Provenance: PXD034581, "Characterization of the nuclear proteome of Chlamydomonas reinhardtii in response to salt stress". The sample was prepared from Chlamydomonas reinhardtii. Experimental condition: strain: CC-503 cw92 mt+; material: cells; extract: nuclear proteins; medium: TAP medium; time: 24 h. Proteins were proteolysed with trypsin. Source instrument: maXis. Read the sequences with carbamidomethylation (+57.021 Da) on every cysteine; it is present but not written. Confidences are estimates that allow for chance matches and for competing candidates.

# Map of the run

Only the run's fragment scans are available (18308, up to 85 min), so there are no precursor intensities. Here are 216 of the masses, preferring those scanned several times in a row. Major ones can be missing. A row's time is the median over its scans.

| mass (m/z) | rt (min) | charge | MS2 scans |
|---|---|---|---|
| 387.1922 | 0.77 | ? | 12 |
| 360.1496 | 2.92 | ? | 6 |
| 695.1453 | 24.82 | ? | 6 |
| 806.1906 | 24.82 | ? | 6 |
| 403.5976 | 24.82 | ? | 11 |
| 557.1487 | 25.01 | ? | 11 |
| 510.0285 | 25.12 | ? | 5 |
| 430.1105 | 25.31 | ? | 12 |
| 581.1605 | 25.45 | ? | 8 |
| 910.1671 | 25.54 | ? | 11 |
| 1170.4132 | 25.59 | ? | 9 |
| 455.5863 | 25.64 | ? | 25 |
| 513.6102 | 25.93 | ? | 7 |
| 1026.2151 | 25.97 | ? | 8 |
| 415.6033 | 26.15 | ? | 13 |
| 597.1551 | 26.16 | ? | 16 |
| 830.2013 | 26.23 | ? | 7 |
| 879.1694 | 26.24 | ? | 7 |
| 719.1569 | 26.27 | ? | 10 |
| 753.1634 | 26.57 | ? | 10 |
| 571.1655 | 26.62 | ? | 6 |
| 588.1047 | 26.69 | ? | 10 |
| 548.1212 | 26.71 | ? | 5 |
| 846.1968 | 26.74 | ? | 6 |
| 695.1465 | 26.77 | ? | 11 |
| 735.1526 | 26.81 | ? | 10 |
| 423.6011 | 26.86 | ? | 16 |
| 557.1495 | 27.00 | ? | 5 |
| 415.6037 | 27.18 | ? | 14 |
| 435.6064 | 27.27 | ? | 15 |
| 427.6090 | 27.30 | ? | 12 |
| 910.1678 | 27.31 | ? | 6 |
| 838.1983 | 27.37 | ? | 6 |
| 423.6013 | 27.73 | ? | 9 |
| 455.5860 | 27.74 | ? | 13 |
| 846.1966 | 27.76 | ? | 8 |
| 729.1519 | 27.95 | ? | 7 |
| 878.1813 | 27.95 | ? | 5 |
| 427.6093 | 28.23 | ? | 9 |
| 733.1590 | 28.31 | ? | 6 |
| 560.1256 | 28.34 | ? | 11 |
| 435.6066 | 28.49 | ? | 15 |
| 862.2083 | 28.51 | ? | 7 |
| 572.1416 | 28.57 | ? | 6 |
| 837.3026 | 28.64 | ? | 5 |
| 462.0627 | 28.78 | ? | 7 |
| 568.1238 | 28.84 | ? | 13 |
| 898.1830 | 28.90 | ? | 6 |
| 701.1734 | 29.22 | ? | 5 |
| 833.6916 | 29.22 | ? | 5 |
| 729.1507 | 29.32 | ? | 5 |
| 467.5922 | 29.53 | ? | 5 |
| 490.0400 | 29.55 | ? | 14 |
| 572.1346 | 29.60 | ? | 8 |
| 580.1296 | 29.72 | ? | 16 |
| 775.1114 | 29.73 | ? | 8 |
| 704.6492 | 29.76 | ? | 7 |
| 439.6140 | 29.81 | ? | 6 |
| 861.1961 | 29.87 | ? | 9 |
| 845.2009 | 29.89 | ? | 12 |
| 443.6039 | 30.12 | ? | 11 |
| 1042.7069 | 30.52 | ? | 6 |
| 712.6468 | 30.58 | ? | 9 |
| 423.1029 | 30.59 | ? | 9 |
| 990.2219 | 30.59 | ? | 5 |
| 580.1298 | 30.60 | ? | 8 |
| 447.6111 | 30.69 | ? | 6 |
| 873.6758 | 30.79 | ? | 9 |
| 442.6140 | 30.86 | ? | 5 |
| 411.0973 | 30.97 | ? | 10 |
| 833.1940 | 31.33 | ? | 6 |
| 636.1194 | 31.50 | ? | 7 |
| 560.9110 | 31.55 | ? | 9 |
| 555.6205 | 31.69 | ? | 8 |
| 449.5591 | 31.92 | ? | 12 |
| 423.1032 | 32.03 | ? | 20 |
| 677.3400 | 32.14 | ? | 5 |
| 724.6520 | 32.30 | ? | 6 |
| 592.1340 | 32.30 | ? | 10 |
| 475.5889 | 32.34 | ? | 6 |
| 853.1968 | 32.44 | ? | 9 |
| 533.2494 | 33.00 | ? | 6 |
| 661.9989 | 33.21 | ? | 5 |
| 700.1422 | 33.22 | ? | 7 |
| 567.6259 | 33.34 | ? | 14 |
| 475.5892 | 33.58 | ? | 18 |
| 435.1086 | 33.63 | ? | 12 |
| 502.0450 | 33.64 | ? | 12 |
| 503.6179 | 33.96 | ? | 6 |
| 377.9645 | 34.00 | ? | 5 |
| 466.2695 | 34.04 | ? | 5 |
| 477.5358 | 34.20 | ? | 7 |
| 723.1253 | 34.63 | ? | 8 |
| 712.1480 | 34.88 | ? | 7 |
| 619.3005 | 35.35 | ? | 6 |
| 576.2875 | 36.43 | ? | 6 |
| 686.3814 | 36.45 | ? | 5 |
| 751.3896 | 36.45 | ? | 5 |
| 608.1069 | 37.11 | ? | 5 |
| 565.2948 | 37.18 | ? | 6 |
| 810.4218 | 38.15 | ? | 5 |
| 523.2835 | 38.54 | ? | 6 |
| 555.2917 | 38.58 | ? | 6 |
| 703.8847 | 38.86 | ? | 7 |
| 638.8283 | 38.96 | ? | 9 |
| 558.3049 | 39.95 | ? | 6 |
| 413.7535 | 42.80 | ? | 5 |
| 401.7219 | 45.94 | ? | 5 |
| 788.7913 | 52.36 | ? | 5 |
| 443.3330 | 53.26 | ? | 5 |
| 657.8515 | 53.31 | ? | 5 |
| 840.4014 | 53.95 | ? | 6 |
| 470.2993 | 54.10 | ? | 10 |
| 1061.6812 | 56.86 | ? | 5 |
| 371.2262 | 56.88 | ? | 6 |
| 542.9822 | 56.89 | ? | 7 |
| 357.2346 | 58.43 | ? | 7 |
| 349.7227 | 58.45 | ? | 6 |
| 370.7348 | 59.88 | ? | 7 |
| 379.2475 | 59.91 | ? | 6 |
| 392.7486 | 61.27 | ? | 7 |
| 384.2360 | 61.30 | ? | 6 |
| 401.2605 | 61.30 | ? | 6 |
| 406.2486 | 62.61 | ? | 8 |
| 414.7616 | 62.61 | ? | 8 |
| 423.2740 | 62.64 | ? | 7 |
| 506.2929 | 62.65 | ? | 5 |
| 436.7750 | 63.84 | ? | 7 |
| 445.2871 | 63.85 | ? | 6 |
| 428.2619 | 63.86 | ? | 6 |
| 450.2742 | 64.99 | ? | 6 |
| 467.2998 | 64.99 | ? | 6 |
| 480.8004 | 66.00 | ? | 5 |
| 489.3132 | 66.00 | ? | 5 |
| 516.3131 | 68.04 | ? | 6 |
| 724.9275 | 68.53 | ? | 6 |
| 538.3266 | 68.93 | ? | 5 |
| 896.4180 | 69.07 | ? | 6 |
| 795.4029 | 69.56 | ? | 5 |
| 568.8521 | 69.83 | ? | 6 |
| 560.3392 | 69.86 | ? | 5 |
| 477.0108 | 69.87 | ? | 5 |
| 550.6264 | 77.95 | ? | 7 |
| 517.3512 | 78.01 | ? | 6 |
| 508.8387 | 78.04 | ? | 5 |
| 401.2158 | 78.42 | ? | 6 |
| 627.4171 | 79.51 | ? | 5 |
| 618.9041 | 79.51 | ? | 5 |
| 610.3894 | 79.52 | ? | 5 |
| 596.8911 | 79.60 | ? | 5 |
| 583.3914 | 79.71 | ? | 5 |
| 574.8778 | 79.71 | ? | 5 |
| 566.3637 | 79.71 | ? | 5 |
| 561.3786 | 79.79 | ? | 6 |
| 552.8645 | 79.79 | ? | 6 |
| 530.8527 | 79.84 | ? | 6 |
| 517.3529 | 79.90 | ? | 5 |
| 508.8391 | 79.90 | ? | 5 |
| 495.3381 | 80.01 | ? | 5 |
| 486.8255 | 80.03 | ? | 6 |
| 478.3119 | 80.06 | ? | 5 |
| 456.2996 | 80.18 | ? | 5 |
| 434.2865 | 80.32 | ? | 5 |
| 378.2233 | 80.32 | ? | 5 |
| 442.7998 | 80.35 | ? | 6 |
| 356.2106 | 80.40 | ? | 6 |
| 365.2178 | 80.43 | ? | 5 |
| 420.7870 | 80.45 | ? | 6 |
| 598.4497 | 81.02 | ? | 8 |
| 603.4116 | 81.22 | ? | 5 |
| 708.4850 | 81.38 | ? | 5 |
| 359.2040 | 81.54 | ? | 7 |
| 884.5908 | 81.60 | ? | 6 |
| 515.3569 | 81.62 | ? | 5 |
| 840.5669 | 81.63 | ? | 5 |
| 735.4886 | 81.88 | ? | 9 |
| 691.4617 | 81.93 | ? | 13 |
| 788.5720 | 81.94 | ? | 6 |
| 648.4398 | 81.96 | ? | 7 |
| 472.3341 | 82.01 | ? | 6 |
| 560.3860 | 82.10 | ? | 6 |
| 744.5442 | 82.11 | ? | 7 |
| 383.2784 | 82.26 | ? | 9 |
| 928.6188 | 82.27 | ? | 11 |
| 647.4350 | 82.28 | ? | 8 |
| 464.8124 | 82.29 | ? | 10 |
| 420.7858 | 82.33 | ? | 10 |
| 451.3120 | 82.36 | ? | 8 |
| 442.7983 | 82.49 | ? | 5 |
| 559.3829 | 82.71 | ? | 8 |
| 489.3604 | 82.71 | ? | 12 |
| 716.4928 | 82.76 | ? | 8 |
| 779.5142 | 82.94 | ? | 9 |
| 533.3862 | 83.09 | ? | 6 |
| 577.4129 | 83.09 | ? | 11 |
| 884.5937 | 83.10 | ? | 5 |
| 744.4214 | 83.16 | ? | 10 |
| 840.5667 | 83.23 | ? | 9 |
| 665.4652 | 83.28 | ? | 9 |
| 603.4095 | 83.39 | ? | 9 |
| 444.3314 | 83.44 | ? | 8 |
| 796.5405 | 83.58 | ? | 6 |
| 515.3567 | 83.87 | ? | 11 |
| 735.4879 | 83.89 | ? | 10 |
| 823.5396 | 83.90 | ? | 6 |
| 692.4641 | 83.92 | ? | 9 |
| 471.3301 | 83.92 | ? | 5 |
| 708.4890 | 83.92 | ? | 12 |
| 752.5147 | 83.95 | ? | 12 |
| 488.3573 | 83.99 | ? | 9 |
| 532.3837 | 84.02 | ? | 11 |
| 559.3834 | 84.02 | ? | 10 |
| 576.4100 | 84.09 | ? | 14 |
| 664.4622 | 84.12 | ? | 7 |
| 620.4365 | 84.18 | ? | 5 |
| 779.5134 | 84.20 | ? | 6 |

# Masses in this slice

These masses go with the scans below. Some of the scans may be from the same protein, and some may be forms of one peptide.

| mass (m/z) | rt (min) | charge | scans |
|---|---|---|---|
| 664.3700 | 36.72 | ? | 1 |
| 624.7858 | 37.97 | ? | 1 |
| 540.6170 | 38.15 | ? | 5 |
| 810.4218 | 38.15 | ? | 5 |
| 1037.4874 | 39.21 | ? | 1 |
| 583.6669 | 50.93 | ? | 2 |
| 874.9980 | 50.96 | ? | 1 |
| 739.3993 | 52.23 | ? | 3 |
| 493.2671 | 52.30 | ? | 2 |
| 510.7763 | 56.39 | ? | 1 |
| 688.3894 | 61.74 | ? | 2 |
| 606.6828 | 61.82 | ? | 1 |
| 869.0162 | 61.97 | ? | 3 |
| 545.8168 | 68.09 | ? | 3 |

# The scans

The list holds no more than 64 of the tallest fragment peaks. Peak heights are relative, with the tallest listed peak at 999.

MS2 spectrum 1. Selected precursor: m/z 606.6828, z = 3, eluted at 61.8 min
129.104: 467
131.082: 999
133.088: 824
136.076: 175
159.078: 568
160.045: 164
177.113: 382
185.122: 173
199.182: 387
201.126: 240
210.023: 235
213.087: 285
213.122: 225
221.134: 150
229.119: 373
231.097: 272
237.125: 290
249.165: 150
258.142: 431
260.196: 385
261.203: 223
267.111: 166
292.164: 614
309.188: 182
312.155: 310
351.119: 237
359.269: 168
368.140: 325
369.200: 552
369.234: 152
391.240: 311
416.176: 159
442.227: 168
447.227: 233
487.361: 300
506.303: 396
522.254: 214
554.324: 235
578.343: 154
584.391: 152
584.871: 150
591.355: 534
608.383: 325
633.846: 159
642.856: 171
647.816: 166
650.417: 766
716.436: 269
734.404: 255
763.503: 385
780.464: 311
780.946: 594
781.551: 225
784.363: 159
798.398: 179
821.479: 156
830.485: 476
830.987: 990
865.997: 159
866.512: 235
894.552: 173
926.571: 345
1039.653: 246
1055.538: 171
Possible sequences:
- SAVETYKLYIYKVLK, probability 99%
Source protein: Histone H2B.3 (P54346) (or a close relative)
Annotation:
a2+ 131.082
y5+ 650.417
y12++ 780.946
b2+ 159.078
y13++ 830.485
b3+ 258.142
y2+ 260.196
y6+ 763.503
y7+ 926.571
y4+ 487.361
y11++ 716.436
y8+ 1039.653
int. ETYK 522.254
imm(Y) 136.076
b9+ 1055.538
y3+ 359.269
y14++ 865.997
y13-H2O++ 821.479

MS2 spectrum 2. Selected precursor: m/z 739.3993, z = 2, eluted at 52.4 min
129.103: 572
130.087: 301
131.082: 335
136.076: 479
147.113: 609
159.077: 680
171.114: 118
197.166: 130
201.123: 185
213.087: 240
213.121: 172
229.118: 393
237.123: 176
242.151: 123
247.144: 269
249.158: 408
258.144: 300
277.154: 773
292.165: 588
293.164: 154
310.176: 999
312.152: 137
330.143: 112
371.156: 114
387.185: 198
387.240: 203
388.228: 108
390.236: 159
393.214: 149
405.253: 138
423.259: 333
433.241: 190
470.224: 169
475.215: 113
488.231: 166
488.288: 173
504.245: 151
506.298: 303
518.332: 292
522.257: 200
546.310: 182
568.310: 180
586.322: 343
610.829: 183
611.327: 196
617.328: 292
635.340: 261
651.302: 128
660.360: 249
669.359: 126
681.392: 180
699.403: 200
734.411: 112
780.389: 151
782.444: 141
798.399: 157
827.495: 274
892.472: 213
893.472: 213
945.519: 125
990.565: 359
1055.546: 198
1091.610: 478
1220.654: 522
Relative to scan 1, this peptide measures about 340.24 Da lighter. Shared peaks include scan 1's b2+, b3+ and b9+. Moved by the same mass: scan 1's y4+ to 147.113 (y1+ here), y5+ to 310.176 (y2+ here), y6+ to 423.259 (y3+ here), y7+ to 586.322 (y4+ here), y8+ to 699.403 (y5+ here).
Possible sequences:
- SAVETYKLYIYK, probability 99%
Source protein: Histone H2B.3 (P54346) (or a close relative)
Annotation:
y2+ 310.176
int. LY 277.154
b2+ 159.077
y1+ 147.113
y2-H2O+ 292.165
y1-H2O+ 129.103
y9+ 1220.654
imm(Y) 136.076
y8+ 1091.610
int. LY-CO 249.158
int. VE 229.118
y7+ 990.565
y4+ 586.322
a2+ 131.082
y3+ 423.259
int. TYKL 506.298
y1-NH3+ 130.087
b3+ 258.144
int. KLYI 518.332
y6+ 827.495
y10++ 660.360
b8+ 892.472
b8+ isotope 893.472
y5+ 699.403
int. ETYK 522.257
b4+ 387.185
b9+ 1055.546
y9++ isotope 611.327
int. VE-CO 201.123
y9++ 610.829
y8++ 546.310
y4-H2O+ 568.310
b5-H2O+ 470.224
b5+ 488.231
int. LYI 390.236
int. TYK 393.214
b6+ 651.302
int. AV 171.114

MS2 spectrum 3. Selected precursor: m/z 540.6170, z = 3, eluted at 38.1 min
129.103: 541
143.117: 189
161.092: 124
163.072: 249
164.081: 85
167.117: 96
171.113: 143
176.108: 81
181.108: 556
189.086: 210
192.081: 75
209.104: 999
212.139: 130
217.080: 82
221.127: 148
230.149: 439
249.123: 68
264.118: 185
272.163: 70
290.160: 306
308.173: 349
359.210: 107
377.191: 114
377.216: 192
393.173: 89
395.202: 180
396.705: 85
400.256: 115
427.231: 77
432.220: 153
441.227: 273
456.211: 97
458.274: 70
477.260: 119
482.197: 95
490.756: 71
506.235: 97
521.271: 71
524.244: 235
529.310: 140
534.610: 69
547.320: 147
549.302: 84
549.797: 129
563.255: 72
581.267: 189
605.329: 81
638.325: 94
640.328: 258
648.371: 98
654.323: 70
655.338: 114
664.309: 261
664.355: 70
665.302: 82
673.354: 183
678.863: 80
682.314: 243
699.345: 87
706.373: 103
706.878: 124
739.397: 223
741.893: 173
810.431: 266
Possible sequences:
- HAVSEGTKAVTKFTSG, probability 99%
Source protein: Histone H2B.3 (P54346) (or a close relative)
Annotation:
b2+ 209.104
a2+ 181.108
int. TK 230.149
b3+ 308.173
b3-H2O+ 290.160
b9++ 441.227
y8+ 810.431
b7-H2O+ 664.309
y6+ 640.328
y2+ 163.072
b7+ 682.314
b5+ 524.244
y7+ 739.397
int. TS 189.086
int. TKF 377.216
int. AV-CO 143.117
b6+ 581.267
y3+ 264.118
b4+ 395.202
y15++ 741.893
b9-H2O++ 432.220
int. FT-CO 221.127
int. AV 171.113
int. TK-H2O 212.139
int. TS-CO 161.092
y14++ isotope 706.878
int. TKAV 400.256
b4-H2O+ 377.191
int. TKF-H2O 359.210
y14++ 706.373
b5-H2O+ 506.235
y4-H2O+ 393.173
b8-H2O++ 396.705
int. SE 217.080
b12++ 605.329
b13++ 678.863
b6-H2O+ 563.255
b10++ 490.756
y5-H2O+ 521.271
a7+ 654.323
p-H2O+++ 534.610
int. FT 249.123

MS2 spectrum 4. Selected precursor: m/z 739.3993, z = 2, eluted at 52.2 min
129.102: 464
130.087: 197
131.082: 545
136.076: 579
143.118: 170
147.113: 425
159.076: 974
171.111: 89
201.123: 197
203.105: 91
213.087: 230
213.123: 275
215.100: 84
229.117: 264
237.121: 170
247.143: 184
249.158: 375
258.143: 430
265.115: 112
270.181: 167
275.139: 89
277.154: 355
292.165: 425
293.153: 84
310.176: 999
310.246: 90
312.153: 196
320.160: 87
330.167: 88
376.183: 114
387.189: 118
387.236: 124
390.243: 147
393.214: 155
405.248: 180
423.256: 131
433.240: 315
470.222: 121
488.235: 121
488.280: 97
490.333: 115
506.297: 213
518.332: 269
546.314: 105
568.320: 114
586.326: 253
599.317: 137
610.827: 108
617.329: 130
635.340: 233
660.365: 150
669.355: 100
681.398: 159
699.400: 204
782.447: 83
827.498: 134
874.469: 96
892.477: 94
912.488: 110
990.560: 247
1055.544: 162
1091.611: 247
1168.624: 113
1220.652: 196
Same precursor as scan 2 and at about the same time. Shared peaks include that scan's y5+, y6+, y7+, y8+, y8++, y9+, y9++ and y10++.
Possible sequences:
- SAVETYKLYIYK, probability 99%
Source protein: Histone H2B.3 (P54346) (or a close relative)
Annotation:
y2+ 310.176
b2+ 159.076
imm(Y) 136.076
a2+ 131.082
y1-H2O+ 129.102
b3+ 258.143
y2-H2O+ 292.165
y1+ 147.113
int. LY-CO 249.158
int. LY 277.154
int. KLYI 518.332
int. VE 229.117
y4+ 586.326
y7+ 990.560
y8+ 1091.611
int. TYKL 506.297
y5+ 699.400
y1-NH3+ 130.087
int. VE-CO 201.123
int. VET-H2O 312.153
y9+ 1220.652
y3-H2O+ 405.248
int. AV-CO 143.118
int. TY-CO 237.121
b9+ 1055.544
int. TYK 393.214
y10++ 660.365
y6+ 827.498
y3+ 423.256
b5-H2O+ 470.222
b5+ 488.235
b4+ 387.189
b10+ 1168.624
int. TY 265.115
y9++ 610.827
y8++ 546.314
b8-H2O+ 874.469
b8+ 892.477
int. AV 171.111
int. VET 330.167
y2-NH3+ 293.153

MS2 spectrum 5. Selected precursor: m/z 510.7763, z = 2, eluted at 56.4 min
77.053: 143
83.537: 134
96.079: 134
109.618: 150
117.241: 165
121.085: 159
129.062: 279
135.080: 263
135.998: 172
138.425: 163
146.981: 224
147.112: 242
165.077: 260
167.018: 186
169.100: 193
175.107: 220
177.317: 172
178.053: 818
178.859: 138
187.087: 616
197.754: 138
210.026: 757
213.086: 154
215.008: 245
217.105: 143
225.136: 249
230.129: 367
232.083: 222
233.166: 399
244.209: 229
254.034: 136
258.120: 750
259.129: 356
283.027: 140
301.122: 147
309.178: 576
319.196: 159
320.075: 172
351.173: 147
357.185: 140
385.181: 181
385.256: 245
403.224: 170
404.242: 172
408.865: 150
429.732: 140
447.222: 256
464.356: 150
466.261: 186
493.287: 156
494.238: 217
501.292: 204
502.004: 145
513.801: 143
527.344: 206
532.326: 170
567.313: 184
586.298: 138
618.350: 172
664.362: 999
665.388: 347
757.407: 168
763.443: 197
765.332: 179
Possible sequences:
- AWVPTFTAK, probability 99%
Source protein: RING-type domain-containing protein (CHLRE_09g396624v5, A0A2K3DEL7)
Annotation:
y6+ 664.362
b2+ 258.120
a2+ 230.129
y1+ 147.112
y7+ 763.443
y4+ 466.261
y5+ 567.313
y3+ 319.196
b3+ 357.185

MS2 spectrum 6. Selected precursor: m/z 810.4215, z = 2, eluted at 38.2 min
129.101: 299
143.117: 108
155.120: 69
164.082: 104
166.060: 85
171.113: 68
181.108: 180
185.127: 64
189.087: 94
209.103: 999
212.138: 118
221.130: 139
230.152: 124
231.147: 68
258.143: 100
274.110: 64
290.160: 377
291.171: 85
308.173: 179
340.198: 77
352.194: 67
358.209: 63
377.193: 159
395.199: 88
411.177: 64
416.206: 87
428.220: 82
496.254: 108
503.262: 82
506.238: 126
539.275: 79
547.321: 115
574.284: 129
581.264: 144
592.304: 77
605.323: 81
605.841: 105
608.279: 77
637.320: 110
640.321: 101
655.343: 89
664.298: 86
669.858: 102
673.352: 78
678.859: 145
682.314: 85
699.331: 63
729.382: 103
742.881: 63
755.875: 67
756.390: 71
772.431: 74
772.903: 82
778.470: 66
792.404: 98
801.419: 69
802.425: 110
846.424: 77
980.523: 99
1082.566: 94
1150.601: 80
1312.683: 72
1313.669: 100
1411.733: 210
The same neutral mass as scan 3, at another charge and at about the same time. Shared peaks include that scan's b2+, b3+, b4+, b6+, b7+, b12++, b13++ and y6+.
Possible sequences:
- HAVSEGTKAVTKFTSG, probability 99%
Source protein: Histone H2B.3 (P54346) (or a close relative)
Annotation:
b2+ 209.103
b3-H2O+ 290.160
y14+ 1411.733
a2+ 181.108
b3+ 308.173
b4-H2O+ 377.193
b13++ 678.859
b6+ 581.264
b5-H2O+ 506.238
int. AV-CO 143.117
b14++ 729.382
b13-H2O++ 669.858
y6+ 640.321
int. AVS 258.143
b10+ 980.523
b8-H2O+ 792.404
int. TS 189.087
b4+ 395.199
b7-H2O+ 664.298
b7+ 682.314
b15++ 772.903
b12++ 605.323
y5+ 539.275
y13+ 1312.683
p-H2O++ 801.419
int. AV 171.113
y4+ 411.177

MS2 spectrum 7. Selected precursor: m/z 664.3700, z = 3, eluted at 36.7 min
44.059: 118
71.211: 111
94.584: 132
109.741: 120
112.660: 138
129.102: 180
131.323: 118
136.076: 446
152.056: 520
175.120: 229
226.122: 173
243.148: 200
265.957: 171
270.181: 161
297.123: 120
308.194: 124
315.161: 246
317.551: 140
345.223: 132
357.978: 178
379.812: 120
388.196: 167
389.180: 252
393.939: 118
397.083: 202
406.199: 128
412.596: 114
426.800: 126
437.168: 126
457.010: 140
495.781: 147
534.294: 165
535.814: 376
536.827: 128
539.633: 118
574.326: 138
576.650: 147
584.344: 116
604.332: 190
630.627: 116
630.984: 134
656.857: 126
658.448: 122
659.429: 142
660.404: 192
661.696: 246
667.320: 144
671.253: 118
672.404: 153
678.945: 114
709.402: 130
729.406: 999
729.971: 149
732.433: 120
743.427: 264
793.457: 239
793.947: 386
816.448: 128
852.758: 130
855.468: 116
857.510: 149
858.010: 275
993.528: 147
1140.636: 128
Possible sequences:
- YNKKPTVTSREIQTAVR, probability 90%
Source protein: Histone H2B.3 (P54346) (or a close relative)
Annotation:
y13++ 729.406
imm(Y) 136.076
y15++ isotope 858.010
b3-NH3+ 389.180
y14++ 793.457
y1+ 175.120
b3-H2O+ 388.196
b4+ 534.294
y15++ 857.510
y5+ 574.326
y3+ 345.223
b12++ 709.402
y7+ 816.448

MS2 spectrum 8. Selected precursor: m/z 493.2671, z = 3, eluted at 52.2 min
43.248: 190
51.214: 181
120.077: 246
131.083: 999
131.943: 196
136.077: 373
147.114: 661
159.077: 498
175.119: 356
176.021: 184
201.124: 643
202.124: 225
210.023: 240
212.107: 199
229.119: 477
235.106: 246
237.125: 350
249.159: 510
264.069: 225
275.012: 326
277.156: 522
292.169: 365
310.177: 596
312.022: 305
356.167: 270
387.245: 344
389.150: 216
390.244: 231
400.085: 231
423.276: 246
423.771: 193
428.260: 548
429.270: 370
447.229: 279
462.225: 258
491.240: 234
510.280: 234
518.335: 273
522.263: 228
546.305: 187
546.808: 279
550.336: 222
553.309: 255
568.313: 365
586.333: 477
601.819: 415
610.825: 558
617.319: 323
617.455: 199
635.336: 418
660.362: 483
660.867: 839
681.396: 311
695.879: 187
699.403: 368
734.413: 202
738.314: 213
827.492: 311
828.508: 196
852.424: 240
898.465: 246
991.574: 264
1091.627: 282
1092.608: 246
The same neutral mass as scan 2, in a different charge state and at about the same time. Recurring here: scan 2's y2+, y4+, y5+, y6+, y8+, y8++, y9++ and y10++.
Possible sequences:
- SAVETYKLYIYK, probability 99%
Source protein: Histone H2B.3 (P54346) (or a close relative)
Annotation:
a2+ 131.083
y1+ 147.114
y2+ 310.177
y9++ 610.825
b2+ 159.077
y10++ 660.362
y4+ 586.333
y9-H2O++ 601.819
imm(Y) 136.077
y5+ 699.403
y4-H2O+ 568.313
y6+ 827.492
y8+ 1091.627
y8++ 546.305
y11++ 695.879

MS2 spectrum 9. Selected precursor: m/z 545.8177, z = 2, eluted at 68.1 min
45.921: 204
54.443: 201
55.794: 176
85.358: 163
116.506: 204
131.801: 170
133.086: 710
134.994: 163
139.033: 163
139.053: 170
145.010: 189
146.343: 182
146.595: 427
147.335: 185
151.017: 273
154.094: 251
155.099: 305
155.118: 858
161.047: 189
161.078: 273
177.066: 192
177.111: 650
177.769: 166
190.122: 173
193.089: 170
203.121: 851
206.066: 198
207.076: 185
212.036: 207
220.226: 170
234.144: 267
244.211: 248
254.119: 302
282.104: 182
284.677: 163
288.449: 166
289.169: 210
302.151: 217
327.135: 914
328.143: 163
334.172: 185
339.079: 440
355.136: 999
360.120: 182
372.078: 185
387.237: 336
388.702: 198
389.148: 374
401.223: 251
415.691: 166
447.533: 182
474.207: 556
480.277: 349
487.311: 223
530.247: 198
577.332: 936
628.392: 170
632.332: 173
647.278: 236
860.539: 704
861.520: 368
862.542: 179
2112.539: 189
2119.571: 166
Possible sequences:
- VMGLLPFVSK, probability 98%
Source protein: Small ribosomal subunit protein bS18c (rps18, O20032)
Annotation:
y5+ 577.332
a2+ 203.121
y8+ 860.539
y4+ 480.277
y2+ 234.144
b4+ 401.223
y5++ 289.169

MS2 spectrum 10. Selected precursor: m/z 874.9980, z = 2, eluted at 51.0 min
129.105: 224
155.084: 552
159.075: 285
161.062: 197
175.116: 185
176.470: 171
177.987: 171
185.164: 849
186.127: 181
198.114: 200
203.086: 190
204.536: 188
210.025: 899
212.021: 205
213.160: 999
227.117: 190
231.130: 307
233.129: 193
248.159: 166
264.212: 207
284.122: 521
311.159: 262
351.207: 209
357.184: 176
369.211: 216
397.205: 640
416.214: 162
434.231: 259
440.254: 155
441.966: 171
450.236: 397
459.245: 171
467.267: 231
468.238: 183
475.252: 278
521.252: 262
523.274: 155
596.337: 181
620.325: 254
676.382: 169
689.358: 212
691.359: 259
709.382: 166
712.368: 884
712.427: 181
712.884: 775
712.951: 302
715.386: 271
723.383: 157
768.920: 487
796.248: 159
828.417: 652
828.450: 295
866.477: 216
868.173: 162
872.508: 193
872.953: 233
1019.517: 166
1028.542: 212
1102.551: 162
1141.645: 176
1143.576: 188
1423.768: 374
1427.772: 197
Possible sequences:
- LVLPGELAKHAVSEGTK, probability 99%
Source protein: Histone H2B.3 (P54346) (or a close relative)
Annotation:
b2+ 213.160
y14++ 712.368
a2+ 185.164
y8+ 828.417
int. LPGE 397.205
int. PGE 284.122
y15++ 768.920
y14+ 1423.768
y2-NH3+ 231.130
y5+ 521.252
y4+ 434.231
y7+ 691.359
y6+ 620.325
p-NH3++ 866.477
b14-NH3+ 1427.772
int. PGELAK 596.337
y2+ 248.159
y4-H2O+ 416.214

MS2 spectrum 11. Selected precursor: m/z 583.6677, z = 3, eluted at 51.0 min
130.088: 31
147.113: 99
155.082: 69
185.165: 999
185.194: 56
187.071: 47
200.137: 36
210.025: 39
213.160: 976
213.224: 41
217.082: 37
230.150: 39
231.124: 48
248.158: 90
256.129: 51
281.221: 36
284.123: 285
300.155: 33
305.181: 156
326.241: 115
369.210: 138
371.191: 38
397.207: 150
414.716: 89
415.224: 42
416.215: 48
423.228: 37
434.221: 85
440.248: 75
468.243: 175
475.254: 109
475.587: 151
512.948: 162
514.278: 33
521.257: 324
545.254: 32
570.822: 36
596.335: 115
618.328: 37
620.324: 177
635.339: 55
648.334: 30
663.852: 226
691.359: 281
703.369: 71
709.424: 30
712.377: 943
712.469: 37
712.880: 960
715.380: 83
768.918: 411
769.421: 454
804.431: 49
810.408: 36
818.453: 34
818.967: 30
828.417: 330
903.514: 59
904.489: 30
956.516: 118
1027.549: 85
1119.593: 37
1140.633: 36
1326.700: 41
Same neutral mass as scan 10, at another charge and at about the same time. Shared peaks include scan 10's y2+, y4+, y5+, y6+, y7+, y8+, y14++ and y15++.
Possible sequences:
- LVLPGELAKHAVSEGTK, probability 99%
Source protein: Histone H2B.3 (P54346) (or a close relative)
Annotation:
a2+ 185.165
b2+ 213.160
y14++ isotope 712.880
y14++ 712.377
y15++ isotope 769.421
y15++ 768.918
y8+ 828.417
y5+ 521.257
int. PGE 284.123
y7+ 691.359
y13++ 663.852
y6+ 620.324
int. PGELA 468.243
y15+++ 512.948
y3+ 305.181
y14+++ isotope 475.587
int. LPGE 397.207
y9+ 956.516
b3+ 326.241
int. PGELAK 596.335
y14+++ 475.254
y1+ 147.113
y2+ 248.158
y8++ 414.716
y10+ 1027.549
y4+ 434.221
y14-H2O++ 703.369
int. PG 155.082
y12++ 635.339
y4-H2O+ 416.215
int. GE 187.071
y13+ 1326.700
y2-H2O+ 230.150
int. GELA 371.191
int. SE 217.082
y11++ 570.822
y11+ 1140.633
int. AK 200.137
y8-H2O+ 810.408
y16++ 818.453
int. GEL 300.155
y10++ 514.278
y1-NH3+ 130.088

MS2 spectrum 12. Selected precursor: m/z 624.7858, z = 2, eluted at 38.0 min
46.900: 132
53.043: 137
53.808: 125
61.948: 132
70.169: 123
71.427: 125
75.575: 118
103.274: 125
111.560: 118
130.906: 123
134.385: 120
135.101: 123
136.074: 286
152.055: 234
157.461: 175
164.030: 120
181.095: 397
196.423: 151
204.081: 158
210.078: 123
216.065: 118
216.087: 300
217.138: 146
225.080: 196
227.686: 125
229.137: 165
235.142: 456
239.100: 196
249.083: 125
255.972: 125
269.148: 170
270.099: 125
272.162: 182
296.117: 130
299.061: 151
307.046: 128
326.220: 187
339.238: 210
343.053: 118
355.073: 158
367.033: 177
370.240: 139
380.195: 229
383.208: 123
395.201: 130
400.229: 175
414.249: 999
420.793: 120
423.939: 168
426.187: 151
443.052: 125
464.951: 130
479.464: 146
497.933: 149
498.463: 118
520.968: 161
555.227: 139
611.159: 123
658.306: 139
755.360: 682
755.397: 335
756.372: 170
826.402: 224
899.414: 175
Possible sequences:
- VYCAPEDPAAR, probability 90%
Source protein: RRM domain-containing protein (CHLRE_06g264500v5, A0A2K3DMX8)
Annotation:
y4+ 414.249
y7+ 755.360
a2+ 235.142
imm(Y) 136.074
y8+ 826.402
y6+ 658.306

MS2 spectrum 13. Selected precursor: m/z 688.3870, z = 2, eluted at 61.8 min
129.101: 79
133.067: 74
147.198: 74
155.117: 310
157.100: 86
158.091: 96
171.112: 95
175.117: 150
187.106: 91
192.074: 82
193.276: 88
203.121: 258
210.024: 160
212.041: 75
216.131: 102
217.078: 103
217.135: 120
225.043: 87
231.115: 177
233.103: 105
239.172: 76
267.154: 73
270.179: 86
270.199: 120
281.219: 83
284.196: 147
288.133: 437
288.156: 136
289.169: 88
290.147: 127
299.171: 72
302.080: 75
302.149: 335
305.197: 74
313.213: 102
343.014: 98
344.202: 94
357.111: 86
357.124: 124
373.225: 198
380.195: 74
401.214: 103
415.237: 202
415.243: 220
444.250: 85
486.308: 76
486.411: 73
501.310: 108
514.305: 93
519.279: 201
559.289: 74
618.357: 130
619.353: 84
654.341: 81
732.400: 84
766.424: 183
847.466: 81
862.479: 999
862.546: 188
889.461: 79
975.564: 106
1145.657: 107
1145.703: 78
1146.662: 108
Compared with scan 9, this peptide measures about 285.14 Da heavier. Shifted by that mass: scan 9's y2+ to 519.279 (y4+ here), y5+ to 862.479 (y7+ here), y8+ to 1145.657 (y10+ here).
Possible sequences:
- VMGLLPFVSKER, probability 99%
Source protein: Small ribosomal subunit protein bS18c (rps18, O20032)
Annotation:
y7+ 862.479
b3+ 288.133
a2+ 203.121
y3-NH3+ 415.237
y4+ 519.279
b2+ 231.115
y1+ 175.117
int. GLL 284.196
y5+ 618.357
y10+ isotope 1146.662
y10+ 1145.657
y8+ 975.564
y1-NH3+ 158.091
b5+ 514.305
a5+ 486.308

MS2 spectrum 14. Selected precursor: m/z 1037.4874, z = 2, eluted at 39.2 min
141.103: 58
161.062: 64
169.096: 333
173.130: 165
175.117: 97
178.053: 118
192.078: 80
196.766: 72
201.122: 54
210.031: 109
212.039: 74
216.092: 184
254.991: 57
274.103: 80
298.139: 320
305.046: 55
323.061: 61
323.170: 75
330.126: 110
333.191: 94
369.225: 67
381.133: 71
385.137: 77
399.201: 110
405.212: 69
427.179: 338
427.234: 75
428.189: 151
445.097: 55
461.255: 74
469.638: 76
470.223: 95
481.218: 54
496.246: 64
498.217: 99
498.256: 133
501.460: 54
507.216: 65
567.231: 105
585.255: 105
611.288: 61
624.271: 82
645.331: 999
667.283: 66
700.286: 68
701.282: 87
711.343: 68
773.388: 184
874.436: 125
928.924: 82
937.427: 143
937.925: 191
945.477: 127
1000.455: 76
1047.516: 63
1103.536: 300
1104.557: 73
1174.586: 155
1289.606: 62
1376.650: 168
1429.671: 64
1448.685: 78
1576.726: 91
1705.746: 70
Possible sequences:
- SLPAEEASDAGTATQPSQSAR, probability 99%
Source protein: Uncharacterized protein (CHLRE_16g677900v5, A0A2K3CVA7)
Annotation:
y6+ 645.331
int. PAEE 427.179
int. PA 169.096
int. PAE 298.139
y11+ 1103.536
y19++ isotope 937.925
y7+ 773.388
y14+ 1376.650
a2+ 173.130
y12+ 1174.586
y19++ 937.427
b5+ 498.256
y9+ 945.477
y8+ 874.436
int. AEE 330.126
int. PAEEAS 585.255
int. PAEEA 498.217
y1+ 175.117
y3+ 333.191
y16+ 1576.726
y19-NH3++ 928.924
int. ASD 274.103
y4+ 461.255
y17+ 1705.746
b15+ 1429.671
y13+ 1289.606
int. PA-CO 141.103
b2+ 201.122

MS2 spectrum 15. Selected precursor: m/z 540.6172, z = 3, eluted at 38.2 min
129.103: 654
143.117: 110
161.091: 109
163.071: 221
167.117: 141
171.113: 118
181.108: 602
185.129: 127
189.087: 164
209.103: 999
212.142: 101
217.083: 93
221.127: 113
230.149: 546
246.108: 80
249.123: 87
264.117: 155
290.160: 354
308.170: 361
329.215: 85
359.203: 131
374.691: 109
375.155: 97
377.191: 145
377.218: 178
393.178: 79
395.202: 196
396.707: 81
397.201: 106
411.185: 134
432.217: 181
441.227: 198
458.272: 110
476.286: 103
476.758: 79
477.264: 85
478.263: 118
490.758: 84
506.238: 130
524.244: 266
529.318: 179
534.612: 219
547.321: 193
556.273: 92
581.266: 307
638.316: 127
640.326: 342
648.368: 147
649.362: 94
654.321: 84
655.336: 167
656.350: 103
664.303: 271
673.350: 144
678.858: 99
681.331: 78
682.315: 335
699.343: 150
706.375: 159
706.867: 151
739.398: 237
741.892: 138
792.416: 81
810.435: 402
Same precursor as scan 3 and at about the same time. Recurring here: scan 3's b13++, y2+, y3+, y6+, y7+, y8+, y14++ and y15++.
Possible sequences:
- HAVSEGTKAVTKFTSG, probability 99%
Source protein: Histone H2B.3 (P54346) (or a close relative)
Annotation:
b2+ 209.103
a2+ 181.108
int. TK 230.149
y8+ 810.435
b3+ 308.170
b3-H2O+ 290.160
y6+ 640.326
b7+ 682.315
b6+ 581.266
b7-H2O+ 664.303
b5+ 524.244
y7+ 739.398
y2+ 163.071
p-H2O+++ 534.612
b9++ 441.227
b4+ 395.202
b9-H2O++ 432.217
int. TKF 377.218
int. TS 189.087
y14++ 706.375
y3+ 264.117
b4-H2O+ 377.191
y15++ 741.892
y4+ 411.185
b5-H2O+ 506.238
int. AV 171.113
int. TKFT 478.263
int. FT-CO 221.127
int. AV-CO 143.117
int. TS-CO 161.091
int. VTKF 476.286
b13++ 678.858
int. SE 217.083
int. FT 249.123
int. VTK 329.215
b10++ 490.758
a7+ 654.321
b8-H2O++ 396.707
y3-H2O+ 246.108
y4-H2O+ 393.178

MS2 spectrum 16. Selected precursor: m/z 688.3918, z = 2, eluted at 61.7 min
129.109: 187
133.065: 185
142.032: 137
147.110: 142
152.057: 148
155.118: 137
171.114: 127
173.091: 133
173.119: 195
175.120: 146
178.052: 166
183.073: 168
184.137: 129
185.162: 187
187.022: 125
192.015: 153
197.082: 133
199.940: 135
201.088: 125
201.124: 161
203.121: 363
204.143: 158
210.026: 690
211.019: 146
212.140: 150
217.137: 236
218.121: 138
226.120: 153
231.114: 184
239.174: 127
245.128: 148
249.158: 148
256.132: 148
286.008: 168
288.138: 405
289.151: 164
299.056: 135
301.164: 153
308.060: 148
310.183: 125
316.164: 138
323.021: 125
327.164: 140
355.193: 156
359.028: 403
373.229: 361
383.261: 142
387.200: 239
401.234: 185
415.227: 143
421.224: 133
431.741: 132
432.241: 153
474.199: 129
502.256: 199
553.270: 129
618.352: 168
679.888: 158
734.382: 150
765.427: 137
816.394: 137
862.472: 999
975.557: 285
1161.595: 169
Same precursor as scan 13 and at about the same time. The peaks in common include that scan's b2+, b3+, y1+, y5+, y7+ and y8+.
Possible sequences:
- VMGLLPFVSKER, probability 99%
Source protein: Small ribosomal subunit protein bS18c (rps18, O20032)
Annotation:
y7+ 862.472
b3+ 288.138
a2+ 203.121
y8+ 975.557
y4-NH3+ 502.256
b2+ 231.114
y5+ 618.352
p-NH3++ 679.888
y1+ 175.120
y3-NH3+ 415.227
y6+ 765.427
y7++ 431.741

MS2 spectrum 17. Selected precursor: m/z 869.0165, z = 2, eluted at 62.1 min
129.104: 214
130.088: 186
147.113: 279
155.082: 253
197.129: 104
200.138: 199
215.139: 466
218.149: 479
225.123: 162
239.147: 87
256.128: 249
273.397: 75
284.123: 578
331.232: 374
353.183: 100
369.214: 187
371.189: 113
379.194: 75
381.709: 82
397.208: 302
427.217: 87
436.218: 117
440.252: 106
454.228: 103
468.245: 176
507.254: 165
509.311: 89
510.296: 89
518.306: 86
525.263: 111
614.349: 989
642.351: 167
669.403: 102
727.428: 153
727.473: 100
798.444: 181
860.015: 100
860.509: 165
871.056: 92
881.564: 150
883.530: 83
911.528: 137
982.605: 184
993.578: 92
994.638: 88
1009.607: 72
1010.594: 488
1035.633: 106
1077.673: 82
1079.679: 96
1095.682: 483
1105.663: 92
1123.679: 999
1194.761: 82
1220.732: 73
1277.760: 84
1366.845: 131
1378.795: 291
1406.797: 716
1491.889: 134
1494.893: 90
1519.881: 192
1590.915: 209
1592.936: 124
Possible sequences:
- EIQTAVRLVLPGELAK, probability 99%
Source protein: Histone H2B.3 (P54346) (or a close relative)
Annotation:
b10+ 1123.679
y6+ 614.349
b13+ 1406.797
int. PGE 284.123
b9+ 1010.594
y10+ 1095.682
y2+ 218.149
a2+ 215.139
y3+ 331.232
int. LPGE 397.208
a13+ 1378.795
y1+ 147.113
int. PG 155.082
b15+ 1590.915
y2-H2O+ 200.138
b14+ 1519.881
y1-NH3+ 130.088
a9+ 982.605
b7+ 798.444
int. PGELA 468.245
b6+ 642.351
p-NH3++ 860.509
b2-H2O+ 225.123
y7+ 727.428
b8+ 911.528
a14+ 1491.889
y13+ 1366.845
b3+ 371.189
b5-H2O+ 525.263
b4-H2O+ 454.228
b3-H2O+ 353.183
p-H2O++ 860.015
b9-NH3+ 993.578
b10-H2O+ 1105.663
y14+ 1494.893
b12+ 1277.760
a8+ 883.530
y10-H2O+ 1077.673
y11+ 1194.761
b11+ 1220.732

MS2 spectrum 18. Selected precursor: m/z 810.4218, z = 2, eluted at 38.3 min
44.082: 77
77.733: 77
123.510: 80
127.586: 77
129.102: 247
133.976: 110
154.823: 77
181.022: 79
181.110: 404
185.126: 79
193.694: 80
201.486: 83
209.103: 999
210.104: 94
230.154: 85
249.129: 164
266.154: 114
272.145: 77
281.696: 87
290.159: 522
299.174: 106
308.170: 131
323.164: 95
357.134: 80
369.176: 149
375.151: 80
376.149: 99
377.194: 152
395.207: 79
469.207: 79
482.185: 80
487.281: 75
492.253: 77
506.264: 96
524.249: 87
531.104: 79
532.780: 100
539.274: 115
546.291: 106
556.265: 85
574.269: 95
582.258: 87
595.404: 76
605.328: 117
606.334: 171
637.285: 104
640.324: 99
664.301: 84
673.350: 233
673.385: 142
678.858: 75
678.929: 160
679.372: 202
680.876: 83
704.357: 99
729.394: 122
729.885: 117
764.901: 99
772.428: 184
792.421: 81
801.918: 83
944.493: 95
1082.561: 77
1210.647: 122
The same neutral mass as scan 3, at another charge and at about the same time. The peaks in common include scan 3's b2+, b3+, b4+, b5+, b12++, b13++ and y6+.
Possible sequences:
- HAVSEGTKAVTKFTSG, probability 99%
Source protein: Histone H2B.3 (P54346) (or a close relative)
Annotation:
b2+ 209.103
b3-H2O+ 290.159
a2+ 181.110
b4-H2O+ 377.194
b3+ 308.170
b14++ 729.394
b12++ 605.328
y5+ 539.274
b11-NH3++ 532.780
y6+ 640.324
b2+ isotope 210.104
b5+ 524.249
b7-H2O+ 664.301
p-NH3++ 801.918
y8-H2O+ 792.421
int. SEGT 375.151
b4+ 395.207
b13++ 678.858

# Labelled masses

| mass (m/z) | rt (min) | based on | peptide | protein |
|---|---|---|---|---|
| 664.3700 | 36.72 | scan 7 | YNKKPTVTSREIQTAVR | Histone H2B.3 (P54346) (or a close relative) |
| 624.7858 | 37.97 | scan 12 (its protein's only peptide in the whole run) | VYCAPEDPAAR | RRM domain-containing protein (A0A2K3DMX8) (rests on one peptide) |
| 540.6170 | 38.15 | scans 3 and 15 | HAVSEGTKAVTKFTSG | Histone H2B.3 (P54346) (or a close relative) |
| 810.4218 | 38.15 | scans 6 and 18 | HAVSEGTKAVTKFTSG | Histone H2B.3 (P54346) (or a close relative) |
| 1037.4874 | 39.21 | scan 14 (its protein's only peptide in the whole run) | SLPAEEASDAGTATQPSQSAR | Uncharacterized protein (A0A2K3CVA7) (rests on one peptide) |
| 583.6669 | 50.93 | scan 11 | LVLPGELAKHAVSEGTK | Histone H2B.3 (P54346) (or a close relative) |
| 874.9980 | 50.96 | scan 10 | LVLPGELAKHAVSEGTK | Histone H2B.3 (P54346) (or a close relative) |
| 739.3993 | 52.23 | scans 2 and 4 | SAVETYKLYIYK | Histone H2B.3 (P54346) (or a close relative) |
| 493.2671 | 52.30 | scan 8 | SAVETYKLYIYK | Histone H2B.3 (P54346) (or a close relative) |
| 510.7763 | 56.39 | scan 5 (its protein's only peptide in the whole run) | AWVPTFTAK | RING-type domain-containing protein (A0A2K3DEL7) (rests on one peptide) |
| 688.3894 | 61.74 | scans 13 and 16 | VMGLLPFVSKER | rps18 |
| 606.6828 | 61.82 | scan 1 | SAVETYKLYIYKVLK | Histone H2B.3 (P54346) (or a close relative) |
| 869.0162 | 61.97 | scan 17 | EIQTAVRLVLPGELAK | Histone H2B.3 (P54346) (or a close relative) |
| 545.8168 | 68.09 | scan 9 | VMGLLPFVSK | rps18 |

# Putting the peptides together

- Scans 1, 2, 3, 4, 6, 7, 8, 10, 11, 15, 17 and 18: 6 peptides of Histone H2B.3 (P54346). These scans cover residues 61-75 and 112-153 of its 153 residues. Each could also come from a close relative.
- Scans 9, 13 and 16: 2 peptides of Small ribosomal subunit protein bS18c (rps18, O20032). These scans cover residues 122-133 of its 137 residues.